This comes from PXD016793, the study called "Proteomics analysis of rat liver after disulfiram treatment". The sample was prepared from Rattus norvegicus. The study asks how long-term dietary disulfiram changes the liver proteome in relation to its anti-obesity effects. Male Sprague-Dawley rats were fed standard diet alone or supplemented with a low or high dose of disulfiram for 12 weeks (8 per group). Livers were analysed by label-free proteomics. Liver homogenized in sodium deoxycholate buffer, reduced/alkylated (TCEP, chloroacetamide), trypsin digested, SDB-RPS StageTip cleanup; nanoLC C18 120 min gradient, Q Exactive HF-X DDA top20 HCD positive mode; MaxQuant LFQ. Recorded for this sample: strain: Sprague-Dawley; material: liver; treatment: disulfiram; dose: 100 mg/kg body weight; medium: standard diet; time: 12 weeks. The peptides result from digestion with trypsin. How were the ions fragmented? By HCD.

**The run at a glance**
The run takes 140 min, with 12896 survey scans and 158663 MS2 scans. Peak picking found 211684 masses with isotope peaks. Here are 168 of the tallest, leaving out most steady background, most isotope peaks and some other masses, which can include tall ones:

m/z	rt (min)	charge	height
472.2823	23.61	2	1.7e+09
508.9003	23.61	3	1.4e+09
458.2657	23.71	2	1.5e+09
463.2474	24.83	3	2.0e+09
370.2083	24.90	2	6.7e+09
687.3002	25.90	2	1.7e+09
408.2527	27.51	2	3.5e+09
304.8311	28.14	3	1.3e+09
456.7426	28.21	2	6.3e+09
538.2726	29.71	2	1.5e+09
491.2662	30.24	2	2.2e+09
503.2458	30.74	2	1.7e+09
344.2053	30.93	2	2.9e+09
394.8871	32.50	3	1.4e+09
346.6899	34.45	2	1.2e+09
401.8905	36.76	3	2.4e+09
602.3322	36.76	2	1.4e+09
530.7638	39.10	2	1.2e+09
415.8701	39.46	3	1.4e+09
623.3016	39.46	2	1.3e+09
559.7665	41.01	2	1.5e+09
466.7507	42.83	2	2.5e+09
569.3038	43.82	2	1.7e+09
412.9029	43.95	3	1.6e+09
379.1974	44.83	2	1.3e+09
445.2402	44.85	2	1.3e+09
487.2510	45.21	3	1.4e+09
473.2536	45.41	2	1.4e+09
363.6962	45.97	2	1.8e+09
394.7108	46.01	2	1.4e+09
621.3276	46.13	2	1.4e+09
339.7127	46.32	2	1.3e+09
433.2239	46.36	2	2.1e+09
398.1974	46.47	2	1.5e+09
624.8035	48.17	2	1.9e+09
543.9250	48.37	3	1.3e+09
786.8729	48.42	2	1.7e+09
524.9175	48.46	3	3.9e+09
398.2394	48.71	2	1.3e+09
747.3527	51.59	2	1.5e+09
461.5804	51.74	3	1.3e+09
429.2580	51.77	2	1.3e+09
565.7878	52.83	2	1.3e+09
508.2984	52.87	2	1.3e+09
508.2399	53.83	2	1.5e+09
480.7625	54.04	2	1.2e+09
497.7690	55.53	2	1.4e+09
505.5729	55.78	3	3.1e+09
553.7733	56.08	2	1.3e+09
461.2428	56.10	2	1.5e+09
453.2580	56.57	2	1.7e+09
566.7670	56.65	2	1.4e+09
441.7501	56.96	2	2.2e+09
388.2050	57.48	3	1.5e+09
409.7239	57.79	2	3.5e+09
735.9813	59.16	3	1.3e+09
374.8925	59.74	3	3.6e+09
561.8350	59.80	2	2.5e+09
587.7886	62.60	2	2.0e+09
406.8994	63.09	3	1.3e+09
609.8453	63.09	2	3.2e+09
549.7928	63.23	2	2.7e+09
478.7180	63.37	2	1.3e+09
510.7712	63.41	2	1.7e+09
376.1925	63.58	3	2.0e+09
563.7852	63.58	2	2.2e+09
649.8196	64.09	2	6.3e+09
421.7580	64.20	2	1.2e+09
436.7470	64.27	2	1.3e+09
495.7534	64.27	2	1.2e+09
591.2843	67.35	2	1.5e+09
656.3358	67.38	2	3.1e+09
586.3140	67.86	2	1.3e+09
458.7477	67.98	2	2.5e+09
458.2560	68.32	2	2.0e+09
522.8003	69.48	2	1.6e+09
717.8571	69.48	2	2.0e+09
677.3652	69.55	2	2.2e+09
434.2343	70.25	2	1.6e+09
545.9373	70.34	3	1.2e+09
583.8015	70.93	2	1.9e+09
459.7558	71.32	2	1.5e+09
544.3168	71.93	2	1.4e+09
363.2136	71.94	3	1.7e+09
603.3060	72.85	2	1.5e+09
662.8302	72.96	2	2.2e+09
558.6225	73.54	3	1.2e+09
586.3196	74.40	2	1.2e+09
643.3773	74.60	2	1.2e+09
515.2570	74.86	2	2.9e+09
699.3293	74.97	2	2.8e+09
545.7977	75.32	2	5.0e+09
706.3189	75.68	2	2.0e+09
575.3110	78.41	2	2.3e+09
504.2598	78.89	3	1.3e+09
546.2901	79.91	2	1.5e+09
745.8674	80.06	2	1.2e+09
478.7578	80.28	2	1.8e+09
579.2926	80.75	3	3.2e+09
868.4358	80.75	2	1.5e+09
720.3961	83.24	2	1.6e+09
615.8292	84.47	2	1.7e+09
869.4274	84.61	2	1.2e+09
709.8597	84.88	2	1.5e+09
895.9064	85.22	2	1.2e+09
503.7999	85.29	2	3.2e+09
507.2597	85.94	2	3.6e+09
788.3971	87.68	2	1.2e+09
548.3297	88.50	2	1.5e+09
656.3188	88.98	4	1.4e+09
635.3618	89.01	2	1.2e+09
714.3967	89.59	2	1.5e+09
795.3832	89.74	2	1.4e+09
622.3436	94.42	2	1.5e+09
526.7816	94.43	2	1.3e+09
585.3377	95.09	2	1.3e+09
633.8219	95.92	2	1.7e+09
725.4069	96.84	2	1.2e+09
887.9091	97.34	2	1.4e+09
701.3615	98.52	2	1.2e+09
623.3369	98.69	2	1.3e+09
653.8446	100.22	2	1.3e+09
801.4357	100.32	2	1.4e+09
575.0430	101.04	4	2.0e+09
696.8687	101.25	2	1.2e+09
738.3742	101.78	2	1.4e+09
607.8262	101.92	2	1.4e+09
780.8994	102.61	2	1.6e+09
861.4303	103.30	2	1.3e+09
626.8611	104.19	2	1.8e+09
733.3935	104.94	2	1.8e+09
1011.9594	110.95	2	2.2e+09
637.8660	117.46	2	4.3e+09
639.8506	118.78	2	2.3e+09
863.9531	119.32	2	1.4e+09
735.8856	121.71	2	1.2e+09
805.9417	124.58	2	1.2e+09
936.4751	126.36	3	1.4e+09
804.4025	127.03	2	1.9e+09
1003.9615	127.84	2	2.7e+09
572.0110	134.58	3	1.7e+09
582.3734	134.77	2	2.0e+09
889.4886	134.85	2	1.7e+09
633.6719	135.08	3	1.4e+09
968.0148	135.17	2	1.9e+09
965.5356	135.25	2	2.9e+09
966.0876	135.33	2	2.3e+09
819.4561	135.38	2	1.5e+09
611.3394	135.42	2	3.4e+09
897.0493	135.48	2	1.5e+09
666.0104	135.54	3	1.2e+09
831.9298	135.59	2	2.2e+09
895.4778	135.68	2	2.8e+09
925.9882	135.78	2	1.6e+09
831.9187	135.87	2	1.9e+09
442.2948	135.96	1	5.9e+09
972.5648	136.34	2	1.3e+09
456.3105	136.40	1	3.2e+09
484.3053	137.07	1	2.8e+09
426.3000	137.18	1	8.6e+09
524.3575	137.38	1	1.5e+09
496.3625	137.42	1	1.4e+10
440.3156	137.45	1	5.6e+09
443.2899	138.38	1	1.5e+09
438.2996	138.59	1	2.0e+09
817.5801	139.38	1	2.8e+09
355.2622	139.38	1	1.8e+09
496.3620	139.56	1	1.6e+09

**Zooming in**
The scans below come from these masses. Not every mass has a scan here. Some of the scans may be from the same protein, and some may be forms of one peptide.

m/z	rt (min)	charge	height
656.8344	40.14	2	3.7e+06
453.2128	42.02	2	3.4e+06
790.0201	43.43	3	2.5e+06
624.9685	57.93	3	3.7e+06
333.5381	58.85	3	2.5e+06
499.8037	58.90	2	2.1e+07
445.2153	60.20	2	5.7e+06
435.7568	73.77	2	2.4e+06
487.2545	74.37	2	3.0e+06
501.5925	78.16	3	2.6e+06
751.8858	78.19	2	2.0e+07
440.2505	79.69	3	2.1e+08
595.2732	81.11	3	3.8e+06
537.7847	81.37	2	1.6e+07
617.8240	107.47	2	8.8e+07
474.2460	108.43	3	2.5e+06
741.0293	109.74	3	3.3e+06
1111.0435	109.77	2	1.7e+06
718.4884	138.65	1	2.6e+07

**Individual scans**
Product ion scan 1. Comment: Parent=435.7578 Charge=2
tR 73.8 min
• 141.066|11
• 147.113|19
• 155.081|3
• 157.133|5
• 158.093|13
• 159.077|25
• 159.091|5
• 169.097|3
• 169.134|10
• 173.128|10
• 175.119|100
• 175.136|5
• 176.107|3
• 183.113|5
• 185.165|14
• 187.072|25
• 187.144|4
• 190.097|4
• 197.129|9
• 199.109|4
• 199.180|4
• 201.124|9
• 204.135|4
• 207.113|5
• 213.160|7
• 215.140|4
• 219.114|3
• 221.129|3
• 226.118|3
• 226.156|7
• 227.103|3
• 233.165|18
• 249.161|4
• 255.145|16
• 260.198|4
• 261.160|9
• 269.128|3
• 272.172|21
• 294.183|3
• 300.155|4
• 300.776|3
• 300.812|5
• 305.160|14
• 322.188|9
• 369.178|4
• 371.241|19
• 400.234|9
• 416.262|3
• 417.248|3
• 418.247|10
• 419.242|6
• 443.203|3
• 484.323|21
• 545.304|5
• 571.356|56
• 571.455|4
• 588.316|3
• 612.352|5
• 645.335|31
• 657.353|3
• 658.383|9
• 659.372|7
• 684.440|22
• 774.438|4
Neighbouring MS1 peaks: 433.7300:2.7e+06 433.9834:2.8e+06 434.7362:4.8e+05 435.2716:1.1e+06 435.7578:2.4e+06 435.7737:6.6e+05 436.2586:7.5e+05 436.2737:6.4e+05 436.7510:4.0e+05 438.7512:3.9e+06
Proposed peptide: GELSIVPR (99%)
Source protein: Lysine--tRNA ligase (Kars1, Q5XIM7)
Fragment annotation:
* 175.119 = y1
* 272.172 = y2
* 371.241 = y3
* 484.323 = y4
* 571.356 = y5
* 684.440 = y6
* 187.072 = b2
* 300.155 = b3
* 158.093 = y1-NH3
* 255.145 = y2-NH3
* 369.178 = b4-H2O
* 159.077 = a2
* 169.134 = internal VP-CO
* 173.128 = internal LS-CO
* 183.113 = internal LS-H2O
* 185.165 = internal IV-CO
* 197.129 = internal VP
* 201.124 = internal LS
* 213.160 = internal IV

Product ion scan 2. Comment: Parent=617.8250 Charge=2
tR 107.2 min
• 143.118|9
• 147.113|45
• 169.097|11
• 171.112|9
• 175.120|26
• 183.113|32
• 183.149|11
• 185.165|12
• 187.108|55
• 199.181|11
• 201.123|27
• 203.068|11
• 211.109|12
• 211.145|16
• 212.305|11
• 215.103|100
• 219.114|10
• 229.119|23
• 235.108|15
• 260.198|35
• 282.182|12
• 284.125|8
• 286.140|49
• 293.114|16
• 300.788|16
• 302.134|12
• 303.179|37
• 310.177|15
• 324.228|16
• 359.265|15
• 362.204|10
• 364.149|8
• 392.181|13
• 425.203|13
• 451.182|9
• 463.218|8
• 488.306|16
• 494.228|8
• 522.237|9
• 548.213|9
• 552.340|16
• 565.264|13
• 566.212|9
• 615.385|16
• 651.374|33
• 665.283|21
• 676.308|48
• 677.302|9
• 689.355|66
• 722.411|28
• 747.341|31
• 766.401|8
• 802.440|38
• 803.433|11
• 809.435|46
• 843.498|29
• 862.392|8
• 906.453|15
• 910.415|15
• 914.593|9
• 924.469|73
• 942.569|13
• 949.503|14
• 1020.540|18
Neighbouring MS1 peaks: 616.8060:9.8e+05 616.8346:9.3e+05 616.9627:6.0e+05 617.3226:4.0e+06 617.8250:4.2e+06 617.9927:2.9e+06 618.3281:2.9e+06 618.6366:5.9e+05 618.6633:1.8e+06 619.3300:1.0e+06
Proposed peptide: DVAFLGITDQR (99%)
Source protein: Mannose-binding protein C (Mbl2, P08661)
Fragment annotation:
* 175.120 = y1
* 303.179 = y2
* 689.355 = y6
* 802.440 = y7
* 949.503 = y8
* 1020.540 = y9
* 215.103 = b2
* 286.140 = b3
* 187.108 = a2

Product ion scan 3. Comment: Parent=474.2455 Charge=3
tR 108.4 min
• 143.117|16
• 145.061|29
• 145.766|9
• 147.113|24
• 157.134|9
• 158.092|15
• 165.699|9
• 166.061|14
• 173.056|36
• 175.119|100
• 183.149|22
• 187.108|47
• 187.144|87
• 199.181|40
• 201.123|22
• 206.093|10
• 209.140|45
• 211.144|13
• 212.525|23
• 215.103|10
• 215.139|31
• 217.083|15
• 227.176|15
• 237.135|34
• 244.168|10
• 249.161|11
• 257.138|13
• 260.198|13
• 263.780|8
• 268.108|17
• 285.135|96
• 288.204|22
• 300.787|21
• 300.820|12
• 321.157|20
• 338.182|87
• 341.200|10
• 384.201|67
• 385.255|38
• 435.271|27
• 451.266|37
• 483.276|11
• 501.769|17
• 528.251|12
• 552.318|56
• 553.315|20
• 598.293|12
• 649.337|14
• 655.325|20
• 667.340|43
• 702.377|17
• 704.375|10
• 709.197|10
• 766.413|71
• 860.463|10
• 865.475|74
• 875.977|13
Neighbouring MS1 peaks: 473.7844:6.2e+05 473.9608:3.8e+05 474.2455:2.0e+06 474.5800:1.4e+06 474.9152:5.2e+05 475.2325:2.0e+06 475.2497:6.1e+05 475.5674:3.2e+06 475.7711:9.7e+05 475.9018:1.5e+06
Proposed peptide: GDVFHVVDTLYR (99%)
Source protein: Tight junction protein 3 (Tjp3, D3Z8G7)
Fragment annotation:
* 175.119 = y1
* 338.182 = y2
* 451.266 = y3
* 552.318 = y4
* 667.340 = y5
* 766.413 = y6
* 865.475 = y7
* 501.769 = y8^2
* 173.056 = b2
* 655.325 = b6
* 158.092 = y1-NH3
* 321.157 = y2-NH3
* 649.337 = y5-H2O
* 145.061 = a2
* 384.201 = internal VFH

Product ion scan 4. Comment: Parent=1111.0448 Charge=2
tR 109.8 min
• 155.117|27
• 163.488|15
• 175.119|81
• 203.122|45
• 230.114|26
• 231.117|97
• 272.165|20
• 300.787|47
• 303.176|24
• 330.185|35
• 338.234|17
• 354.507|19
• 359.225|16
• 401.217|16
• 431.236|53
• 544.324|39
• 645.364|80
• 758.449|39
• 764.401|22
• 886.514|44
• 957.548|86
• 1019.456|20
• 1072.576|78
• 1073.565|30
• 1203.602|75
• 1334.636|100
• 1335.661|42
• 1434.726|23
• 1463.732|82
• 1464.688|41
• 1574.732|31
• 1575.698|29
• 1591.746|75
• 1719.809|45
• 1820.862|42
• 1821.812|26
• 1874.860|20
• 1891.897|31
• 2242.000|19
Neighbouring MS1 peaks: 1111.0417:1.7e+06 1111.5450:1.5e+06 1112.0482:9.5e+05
Proposed peptide: VMVATQQEMMDAQLTLQQR (99%)
Source protein: NADH dehydrogenase [ubiquinone] 1 beta subcomplex subunit 7 (Ndufb7, D3ZLT1)
Fragment annotation:
* 175.119 = y1
* 303.176 = y2
* 431.236 = y3
* 544.324 = y4
* 645.364 = y5
* 758.449 = y6
* 886.514 = y7
* 957.548 = y8
* 1072.576 = y9
* 1203.602 = y10
* 1334.636 = y11
* 1591.746 = y13
* 1719.809 = y14
* 1820.862 = y15
* 1891.897 = y16
* 231.117 = b2
* 330.185 = b3
* 401.217 = b4
* 1574.732 = y13-NH3
* 1874.860 = y16-NH3
* 203.122 = a2
* 230.114 = internal TQ

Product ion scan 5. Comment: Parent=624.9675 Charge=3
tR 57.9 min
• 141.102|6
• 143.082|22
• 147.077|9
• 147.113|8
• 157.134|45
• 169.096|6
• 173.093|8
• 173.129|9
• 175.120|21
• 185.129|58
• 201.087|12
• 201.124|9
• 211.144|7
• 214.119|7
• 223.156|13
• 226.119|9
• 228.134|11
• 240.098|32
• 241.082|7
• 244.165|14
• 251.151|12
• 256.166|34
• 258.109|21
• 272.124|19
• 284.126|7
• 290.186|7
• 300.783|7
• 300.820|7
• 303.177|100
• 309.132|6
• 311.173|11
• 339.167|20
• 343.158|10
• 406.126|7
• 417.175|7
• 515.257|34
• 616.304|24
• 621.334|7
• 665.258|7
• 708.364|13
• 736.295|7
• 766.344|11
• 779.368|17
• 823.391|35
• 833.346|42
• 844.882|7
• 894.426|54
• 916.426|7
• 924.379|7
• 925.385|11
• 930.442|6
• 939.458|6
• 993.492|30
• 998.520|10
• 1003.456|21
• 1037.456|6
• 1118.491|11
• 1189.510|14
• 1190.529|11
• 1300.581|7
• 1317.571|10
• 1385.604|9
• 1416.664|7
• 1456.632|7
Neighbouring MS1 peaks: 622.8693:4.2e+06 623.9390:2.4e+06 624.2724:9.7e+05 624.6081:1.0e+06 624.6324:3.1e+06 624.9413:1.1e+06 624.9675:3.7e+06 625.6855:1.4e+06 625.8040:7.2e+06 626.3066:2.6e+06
Proposed peptide: IAAAEVQADSHYTPDQR as its M+1 isotope (98%)
Source protein: Tight junction protein 3 (Tjp3, D3Z8G7)
Fragment annotation:
* 175.120 = y1
* 303.177 = y2
* 515.257 = y4
* 616.304 = y5
* 779.368 = y6
* 916.426 = y7
* 1003.456 = y8
* 1118.491 = y9
* 1189.510 = y10
* 1317.571 = y11
* 1416.664 = y12
* 185.129 = b2
* 256.166 = b3
* 157.134 = a2
* 214.119 = internal AAA
* 272.124 = internal AAE
* 343.158 = internal AAAE

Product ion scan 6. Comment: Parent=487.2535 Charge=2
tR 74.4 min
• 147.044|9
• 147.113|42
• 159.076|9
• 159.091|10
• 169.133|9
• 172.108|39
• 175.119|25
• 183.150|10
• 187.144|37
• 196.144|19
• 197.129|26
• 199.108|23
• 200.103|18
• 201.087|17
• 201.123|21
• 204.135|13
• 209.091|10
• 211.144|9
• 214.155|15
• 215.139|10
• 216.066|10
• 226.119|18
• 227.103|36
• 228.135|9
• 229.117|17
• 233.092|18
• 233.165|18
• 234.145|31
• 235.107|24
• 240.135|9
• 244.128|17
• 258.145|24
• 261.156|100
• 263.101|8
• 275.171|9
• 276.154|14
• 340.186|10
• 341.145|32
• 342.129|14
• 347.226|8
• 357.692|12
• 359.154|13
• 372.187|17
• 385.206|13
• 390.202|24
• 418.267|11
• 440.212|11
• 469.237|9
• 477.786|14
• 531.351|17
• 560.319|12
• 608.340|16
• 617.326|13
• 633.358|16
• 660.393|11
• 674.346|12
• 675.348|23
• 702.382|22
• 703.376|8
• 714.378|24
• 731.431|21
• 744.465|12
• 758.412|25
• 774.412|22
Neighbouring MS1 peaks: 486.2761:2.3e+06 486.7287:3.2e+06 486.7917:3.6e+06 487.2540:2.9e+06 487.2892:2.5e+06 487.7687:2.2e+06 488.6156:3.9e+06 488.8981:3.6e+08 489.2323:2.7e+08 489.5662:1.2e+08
Proposed peptide: not identified

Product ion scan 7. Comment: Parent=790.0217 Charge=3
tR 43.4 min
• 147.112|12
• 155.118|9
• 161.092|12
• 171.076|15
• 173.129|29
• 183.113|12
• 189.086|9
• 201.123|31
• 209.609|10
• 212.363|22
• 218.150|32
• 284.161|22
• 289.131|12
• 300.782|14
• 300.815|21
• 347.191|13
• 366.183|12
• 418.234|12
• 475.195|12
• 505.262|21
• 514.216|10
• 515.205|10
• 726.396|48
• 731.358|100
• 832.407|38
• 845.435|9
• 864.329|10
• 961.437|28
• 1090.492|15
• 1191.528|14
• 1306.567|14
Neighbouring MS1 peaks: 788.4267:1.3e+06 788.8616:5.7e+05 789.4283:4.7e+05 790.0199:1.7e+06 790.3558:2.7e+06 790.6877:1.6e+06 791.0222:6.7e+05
Proposed peptide: LSTSQDAAC[Carbamidomethyl]KDTEETPESAEAK (99%)
Source protein: Protein phosphatase 6, regulatory subunit 3 (Ppp6r3, A0ABK0LZ23)
Fragment annotation:
* 147.112 = y1
* 218.150 = y2
* 347.191 = y3
* 418.234 = y4
* 505.262 = y5
* 731.358 = y7
* 366.183 = y7^2
* 832.407 = y8
* 961.437 = y9
* 1090.492 = y10
* 1191.528 = y11
* 1306.567 = y12
* 201.123 = b2
* 183.113 = b2-H2O
* 284.161 = b3-H2O
* 173.129 = a2
* 161.092 = internal ST-CO
* 171.076 = internal ST-H2O
* 189.086 = internal ST
* 289.131 = internal C[Carbamidomethyl]K
* 475.195 = internal AC[Carbamidomethyl]KD
* 514.216 = internal PESAE

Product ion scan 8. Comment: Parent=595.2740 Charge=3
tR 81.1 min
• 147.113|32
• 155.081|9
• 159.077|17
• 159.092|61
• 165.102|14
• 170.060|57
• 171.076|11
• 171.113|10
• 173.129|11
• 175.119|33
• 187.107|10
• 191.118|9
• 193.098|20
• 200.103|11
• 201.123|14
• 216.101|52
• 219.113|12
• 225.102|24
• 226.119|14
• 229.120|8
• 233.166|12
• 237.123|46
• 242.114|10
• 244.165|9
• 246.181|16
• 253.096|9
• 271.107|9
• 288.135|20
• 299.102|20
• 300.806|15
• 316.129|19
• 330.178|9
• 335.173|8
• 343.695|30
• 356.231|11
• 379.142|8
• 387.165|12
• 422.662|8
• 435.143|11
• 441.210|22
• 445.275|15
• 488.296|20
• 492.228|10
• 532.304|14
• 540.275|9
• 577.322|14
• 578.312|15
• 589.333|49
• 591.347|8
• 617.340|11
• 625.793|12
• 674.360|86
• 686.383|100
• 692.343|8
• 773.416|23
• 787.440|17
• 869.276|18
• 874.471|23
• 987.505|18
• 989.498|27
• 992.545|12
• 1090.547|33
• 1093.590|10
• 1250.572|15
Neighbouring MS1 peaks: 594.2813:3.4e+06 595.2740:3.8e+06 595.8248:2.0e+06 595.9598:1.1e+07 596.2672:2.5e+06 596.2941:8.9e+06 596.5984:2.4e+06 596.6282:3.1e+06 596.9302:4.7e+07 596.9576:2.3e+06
Proposed peptide: WEAFC[Carbamidomethyl]TDSLGEANKR (99%)
Source protein: Protein phosphatase 6, regulatory subunit 3 (Ppp6r3, A0ABK0LZ23)
Fragment annotation:
* 175.119 = y1
* 488.296 = y4
* 617.340 = y5
* 674.360 = y6
* 787.440 = y7
* 874.471 = y8
* 989.498 = y9
* 1090.547 = y10
* 1250.572 = y11
* 625.793 = y11^2
* 316.129 = b2
* 387.165 = b3
* 288.135 = a2
* 379.142 = internal AFC[Carbamidomethyl]
* 159.092 = immonium W

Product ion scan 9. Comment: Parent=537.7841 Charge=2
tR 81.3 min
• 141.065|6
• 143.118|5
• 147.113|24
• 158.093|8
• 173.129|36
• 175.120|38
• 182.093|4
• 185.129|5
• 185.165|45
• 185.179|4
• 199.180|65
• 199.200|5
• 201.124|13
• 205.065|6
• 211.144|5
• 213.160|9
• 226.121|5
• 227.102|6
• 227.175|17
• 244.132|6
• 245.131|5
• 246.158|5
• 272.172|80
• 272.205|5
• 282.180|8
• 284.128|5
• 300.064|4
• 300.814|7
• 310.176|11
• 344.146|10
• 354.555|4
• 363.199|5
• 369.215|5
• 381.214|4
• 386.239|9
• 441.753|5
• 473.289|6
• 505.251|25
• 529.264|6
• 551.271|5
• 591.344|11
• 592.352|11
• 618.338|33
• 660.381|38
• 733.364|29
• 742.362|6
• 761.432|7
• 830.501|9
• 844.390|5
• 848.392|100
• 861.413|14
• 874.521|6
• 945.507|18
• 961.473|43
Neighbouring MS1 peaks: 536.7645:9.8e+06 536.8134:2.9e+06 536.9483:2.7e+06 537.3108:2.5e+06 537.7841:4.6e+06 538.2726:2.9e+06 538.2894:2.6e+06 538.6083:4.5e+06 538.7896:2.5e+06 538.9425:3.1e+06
Proposed peptide: ILDDIC[Carbamidomethyl]VAR (99%)
Source protein: Lysine--tRNA ligase (Kars1, Q5XIM7)
Fragment annotation:
* 175.120 = y1
* 246.158 = y2
* 505.251 = y4
* 618.338 = y5
* 733.364 = y6
* 848.392 = y7
* 961.473 = y8
* 227.175 = b2
* 158.093 = y1-NH3
* 199.180 = a2
* 529.264 = prec-NH3^2
* 344.146 = internal LDD

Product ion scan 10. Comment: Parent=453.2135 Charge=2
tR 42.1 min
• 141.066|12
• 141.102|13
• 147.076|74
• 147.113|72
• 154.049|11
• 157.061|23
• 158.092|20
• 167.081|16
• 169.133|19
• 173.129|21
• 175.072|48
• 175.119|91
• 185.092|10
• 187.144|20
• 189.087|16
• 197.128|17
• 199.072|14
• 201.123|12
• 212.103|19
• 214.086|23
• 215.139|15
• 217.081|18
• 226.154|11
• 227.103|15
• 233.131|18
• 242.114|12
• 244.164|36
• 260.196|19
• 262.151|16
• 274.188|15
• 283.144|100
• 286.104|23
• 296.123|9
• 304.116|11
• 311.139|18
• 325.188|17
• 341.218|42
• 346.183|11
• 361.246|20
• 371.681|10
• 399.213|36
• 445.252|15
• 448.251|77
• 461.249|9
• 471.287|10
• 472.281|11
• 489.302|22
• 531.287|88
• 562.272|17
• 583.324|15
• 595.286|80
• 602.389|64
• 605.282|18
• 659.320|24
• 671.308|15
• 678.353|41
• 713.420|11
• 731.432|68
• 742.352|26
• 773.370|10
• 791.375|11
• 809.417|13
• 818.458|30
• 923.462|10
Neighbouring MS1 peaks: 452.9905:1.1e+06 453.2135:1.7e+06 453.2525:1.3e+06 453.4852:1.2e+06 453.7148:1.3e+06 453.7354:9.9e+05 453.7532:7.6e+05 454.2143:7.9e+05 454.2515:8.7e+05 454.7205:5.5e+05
Proposed peptide: YFM[Oxidation]SSVR (98%)
Source protein: Mannose-binding protein C (Mbl2, P08661)
Fragment annotation:
* 175.119 = y1
* 274.188 = y2
* 448.251 = y4
* 595.286 = y5
* 742.352 = y6
* 371.681 = y6^2
* 311.139 = b2
* 158.092 = y1-NH3
* 531.287 = y5-CH4SO
* 678.353 = y6-CH4SO
* 283.144 = a2
Probably co-isolated: SSELQTIK/2 at m/z 453.25, with y1 147.113, b2 175.072, y2 260.196, b3 304.116, y3 361.246, y4 489.302, y5 602.389, y6 731.432, y7 818.458

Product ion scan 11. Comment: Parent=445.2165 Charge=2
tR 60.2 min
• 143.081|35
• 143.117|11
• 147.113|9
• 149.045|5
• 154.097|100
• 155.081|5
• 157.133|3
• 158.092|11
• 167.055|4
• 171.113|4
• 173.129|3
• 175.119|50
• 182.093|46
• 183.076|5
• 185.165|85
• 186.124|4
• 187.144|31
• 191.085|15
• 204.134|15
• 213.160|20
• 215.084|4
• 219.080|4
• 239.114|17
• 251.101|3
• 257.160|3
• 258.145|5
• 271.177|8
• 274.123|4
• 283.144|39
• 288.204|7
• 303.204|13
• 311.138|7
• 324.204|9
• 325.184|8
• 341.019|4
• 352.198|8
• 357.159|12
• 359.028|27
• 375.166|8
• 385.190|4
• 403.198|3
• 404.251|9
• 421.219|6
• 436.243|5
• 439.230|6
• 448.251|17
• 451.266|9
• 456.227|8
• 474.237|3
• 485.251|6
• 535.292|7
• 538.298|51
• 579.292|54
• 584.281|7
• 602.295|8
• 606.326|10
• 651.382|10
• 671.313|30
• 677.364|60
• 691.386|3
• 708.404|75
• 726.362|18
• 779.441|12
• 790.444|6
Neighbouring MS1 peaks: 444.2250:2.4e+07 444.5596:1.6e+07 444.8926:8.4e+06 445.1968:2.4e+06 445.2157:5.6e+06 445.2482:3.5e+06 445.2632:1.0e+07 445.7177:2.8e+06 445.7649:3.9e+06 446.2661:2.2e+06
Relative to scan 10, this peptide measures about 15.99 Da lighter. Shared peaks include scan 10's b2, y1 and y4. Moved by the same mass: scan 10's y5 to 579.292, y6 to 726.362.
Proposed peptide: YFMSSVR (99%)
Source protein: Mannose-binding protein C (Mbl2, P08661)
Fragment annotation:
* 175.119 = y1
* 448.251 = y4
* 579.292 = y5
* 726.362 = y6
* 311.138 = b2
* 158.092 = y1-NH3
* 257.160 = y2-NH3
* 283.144 = a2
Probably co-isolated: VIAAMTVGK/2 at m/z 445.26, with y1 147.113, y2 204.134, b2 213.160, y3 303.204, y4 404.251, y5 535.292, y6 606.326, y7 677.364, y8 790.444

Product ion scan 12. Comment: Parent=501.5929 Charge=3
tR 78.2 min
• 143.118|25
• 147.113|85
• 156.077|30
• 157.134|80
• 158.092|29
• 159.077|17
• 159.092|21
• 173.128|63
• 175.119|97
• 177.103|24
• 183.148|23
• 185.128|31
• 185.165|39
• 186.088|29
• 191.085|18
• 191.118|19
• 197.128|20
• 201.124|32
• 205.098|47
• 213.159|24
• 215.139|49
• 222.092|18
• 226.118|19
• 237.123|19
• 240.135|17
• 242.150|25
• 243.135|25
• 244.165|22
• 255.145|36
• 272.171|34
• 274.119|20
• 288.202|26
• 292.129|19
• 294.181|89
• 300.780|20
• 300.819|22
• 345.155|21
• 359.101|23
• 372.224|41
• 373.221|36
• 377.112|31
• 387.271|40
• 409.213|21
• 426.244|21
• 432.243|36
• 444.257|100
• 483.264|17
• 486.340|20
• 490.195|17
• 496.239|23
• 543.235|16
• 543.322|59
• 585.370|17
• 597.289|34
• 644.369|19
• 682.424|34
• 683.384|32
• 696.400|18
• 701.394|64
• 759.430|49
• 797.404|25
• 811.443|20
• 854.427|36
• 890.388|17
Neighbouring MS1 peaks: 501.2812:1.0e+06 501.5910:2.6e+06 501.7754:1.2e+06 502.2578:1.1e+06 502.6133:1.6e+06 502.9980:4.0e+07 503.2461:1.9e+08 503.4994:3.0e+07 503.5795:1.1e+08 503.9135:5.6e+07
Proposed peptide: ALC[Carbamidomethyl]SELQGTVATPR (99%)
Source protein: Mannose-binding protein C (Mbl2, P08661)
Fragment annotation:
* 175.119 = y1
* 272.171 = y2
* 373.221 = y3
* 444.257 = y4
* 543.322 = y5
* 644.369 = y6
* 701.394 = y7
* 185.128 = b2
* 345.155 = b3
* 158.092 = y1-NH3
* 255.145 = y2-NH3
* 426.244 = y4-H2O
* 683.384 = y7-H2O
* 811.443 = y8-H2O
* 157.134 = a2
* 359.101 = internal C[Carbamidomethyl]SE-H2O
* 377.112 = internal C[Carbamidomethyl]SE
* 490.195 = internal LC[Carbamidomethyl]SE

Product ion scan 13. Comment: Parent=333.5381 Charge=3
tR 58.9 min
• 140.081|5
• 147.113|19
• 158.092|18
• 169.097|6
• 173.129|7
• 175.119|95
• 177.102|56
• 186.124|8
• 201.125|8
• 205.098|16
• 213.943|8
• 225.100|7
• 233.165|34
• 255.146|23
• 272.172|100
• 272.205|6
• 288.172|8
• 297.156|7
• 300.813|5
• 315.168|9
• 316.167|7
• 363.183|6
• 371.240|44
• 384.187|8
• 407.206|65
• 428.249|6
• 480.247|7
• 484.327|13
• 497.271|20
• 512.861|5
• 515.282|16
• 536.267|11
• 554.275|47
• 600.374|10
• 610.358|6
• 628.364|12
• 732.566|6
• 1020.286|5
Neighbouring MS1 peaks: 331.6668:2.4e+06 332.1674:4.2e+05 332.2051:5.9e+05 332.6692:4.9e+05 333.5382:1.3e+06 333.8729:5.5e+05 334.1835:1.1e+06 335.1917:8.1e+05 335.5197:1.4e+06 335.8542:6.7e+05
Compared with scan 1, the neutral mass is about 128.09 Da heavier. Recurring here: that scan's y1, y2, y3 and y4. Moved by the same mass: scan 1's b2 to 315.168 (b3 here), b3 to 428.249 (b4 here).
Proposed peptide: KGELSIVPR (99%)
Source protein: Lysine--tRNA ligase (Kars1, Q5XIM7)
Fragment annotation:
* 175.119 = y1
* 272.172 = y2
* 371.240 = y3
* 484.327 = y4
* 186.124 = b2
* 315.168 = b3
* 428.249 = b4
* 515.282 = b5
* 628.364 = b6
* 158.092 = y1-NH3
* 255.146 = y2-NH3
* 169.097 = b2-NH3
* 297.156 = b3-H2O
* 497.271 = b5-H2O
* 610.358 = b6-H2O
* 600.374 = a6
* 173.129 = internal LS-CO
* 201.125 = internal LS

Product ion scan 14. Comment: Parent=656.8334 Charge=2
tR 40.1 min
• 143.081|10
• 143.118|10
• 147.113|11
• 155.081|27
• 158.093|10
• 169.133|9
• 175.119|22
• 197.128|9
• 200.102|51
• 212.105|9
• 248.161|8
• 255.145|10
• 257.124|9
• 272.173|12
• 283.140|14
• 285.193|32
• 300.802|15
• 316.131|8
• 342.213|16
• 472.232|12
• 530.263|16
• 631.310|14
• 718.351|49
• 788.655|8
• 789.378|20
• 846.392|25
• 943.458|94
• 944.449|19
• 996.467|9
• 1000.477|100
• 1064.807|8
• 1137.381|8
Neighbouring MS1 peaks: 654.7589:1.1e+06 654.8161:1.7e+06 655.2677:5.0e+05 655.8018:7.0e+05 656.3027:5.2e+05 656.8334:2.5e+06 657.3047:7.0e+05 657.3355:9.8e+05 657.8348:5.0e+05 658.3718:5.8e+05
Proposed peptide: AAGLGPGASTGSNPR (99%)
Source protein: Tight junction protein 3 (Tjp3, D3Z8G7)
Fragment annotation:
* 175.119 = y1
* 272.173 = y2
* 530.263 = y5
* 631.310 = y6
* 718.351 = y7
* 789.378 = y8
* 846.392 = y9
* 943.458 = y10
* 472.232 = y10^2
* 1000.477 = y11
* 143.081 = b2
* 200.102 = b3
* 158.093 = y1-NH3
* 255.145 = y2-NH3
* 155.081 = internal GP
* 283.140 = internal GPGA

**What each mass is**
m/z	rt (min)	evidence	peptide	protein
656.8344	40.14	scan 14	AAGLGPGASTGSNPR	Tjp3
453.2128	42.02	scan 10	YFM[Oxidation]SSVR	Mbl2
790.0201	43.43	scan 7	LSTSQDAAC[Carbamidomethyl]KDTEETPESAEAK	Ppp6r3
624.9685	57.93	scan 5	IAAAEVQADSHYTPDQR as its M+1 isotope	Tjp3
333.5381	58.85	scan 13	KGELSIVPR	Kars1
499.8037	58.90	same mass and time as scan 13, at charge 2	KGELSIVPR	Kars1
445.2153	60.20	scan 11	YFMSSVR	Mbl2
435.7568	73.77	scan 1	GELSIVPR	Kars1
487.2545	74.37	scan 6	unlabelled	-
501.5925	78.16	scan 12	ALC[Carbamidomethyl]SELQGTVATPR	Mbl2
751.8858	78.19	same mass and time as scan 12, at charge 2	ALC[Carbamidomethyl]SELQGTVATPR	Mbl2
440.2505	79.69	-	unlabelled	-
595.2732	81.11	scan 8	WEAFC[Carbamidomethyl]TDSLGEANKR	Ppp6r3
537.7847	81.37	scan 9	ILDDIC[Carbamidomethyl]VAR	Kars1
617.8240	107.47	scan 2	DVAFLGITDQR	Mbl2
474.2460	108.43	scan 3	GDVFHVVDTLYR	Tjp3
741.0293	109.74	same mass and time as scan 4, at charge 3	VMVATQQEMMDAQLTLQQR	Ndufb7
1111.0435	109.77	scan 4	VMVATQQEMMDAQLTLQQR	Ndufb7
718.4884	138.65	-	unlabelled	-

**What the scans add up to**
- Scans 1, 9 and 13: 3 peptides of Lysine--tRNA ligase (Kars1, Q5XIM7). These scans cover residues 222-230 and 451-459 of its 626 residues.
- Scans 2, 10, 11 and 12: 3 peptides of Mannose-binding protein C (Mbl2, P08661). These scans cover residues 134-140, 149-162 and 176-186 of its 244 residues.
- Scans 3, 5 and 14: 3 peptides of Tight junction protein 3 (Tjp3, D3Z8G7). These scans cover residues 496-507, 557-571 and 856-872 of its 911 residues.
- Scans 7 and 8: 2 peptides of Protein phosphatase 6, regulatory subunit 3 (Ppp6r3, A0ABK0LZ23). These scans cover residues 496-510 and 828-849 of its 879 residues.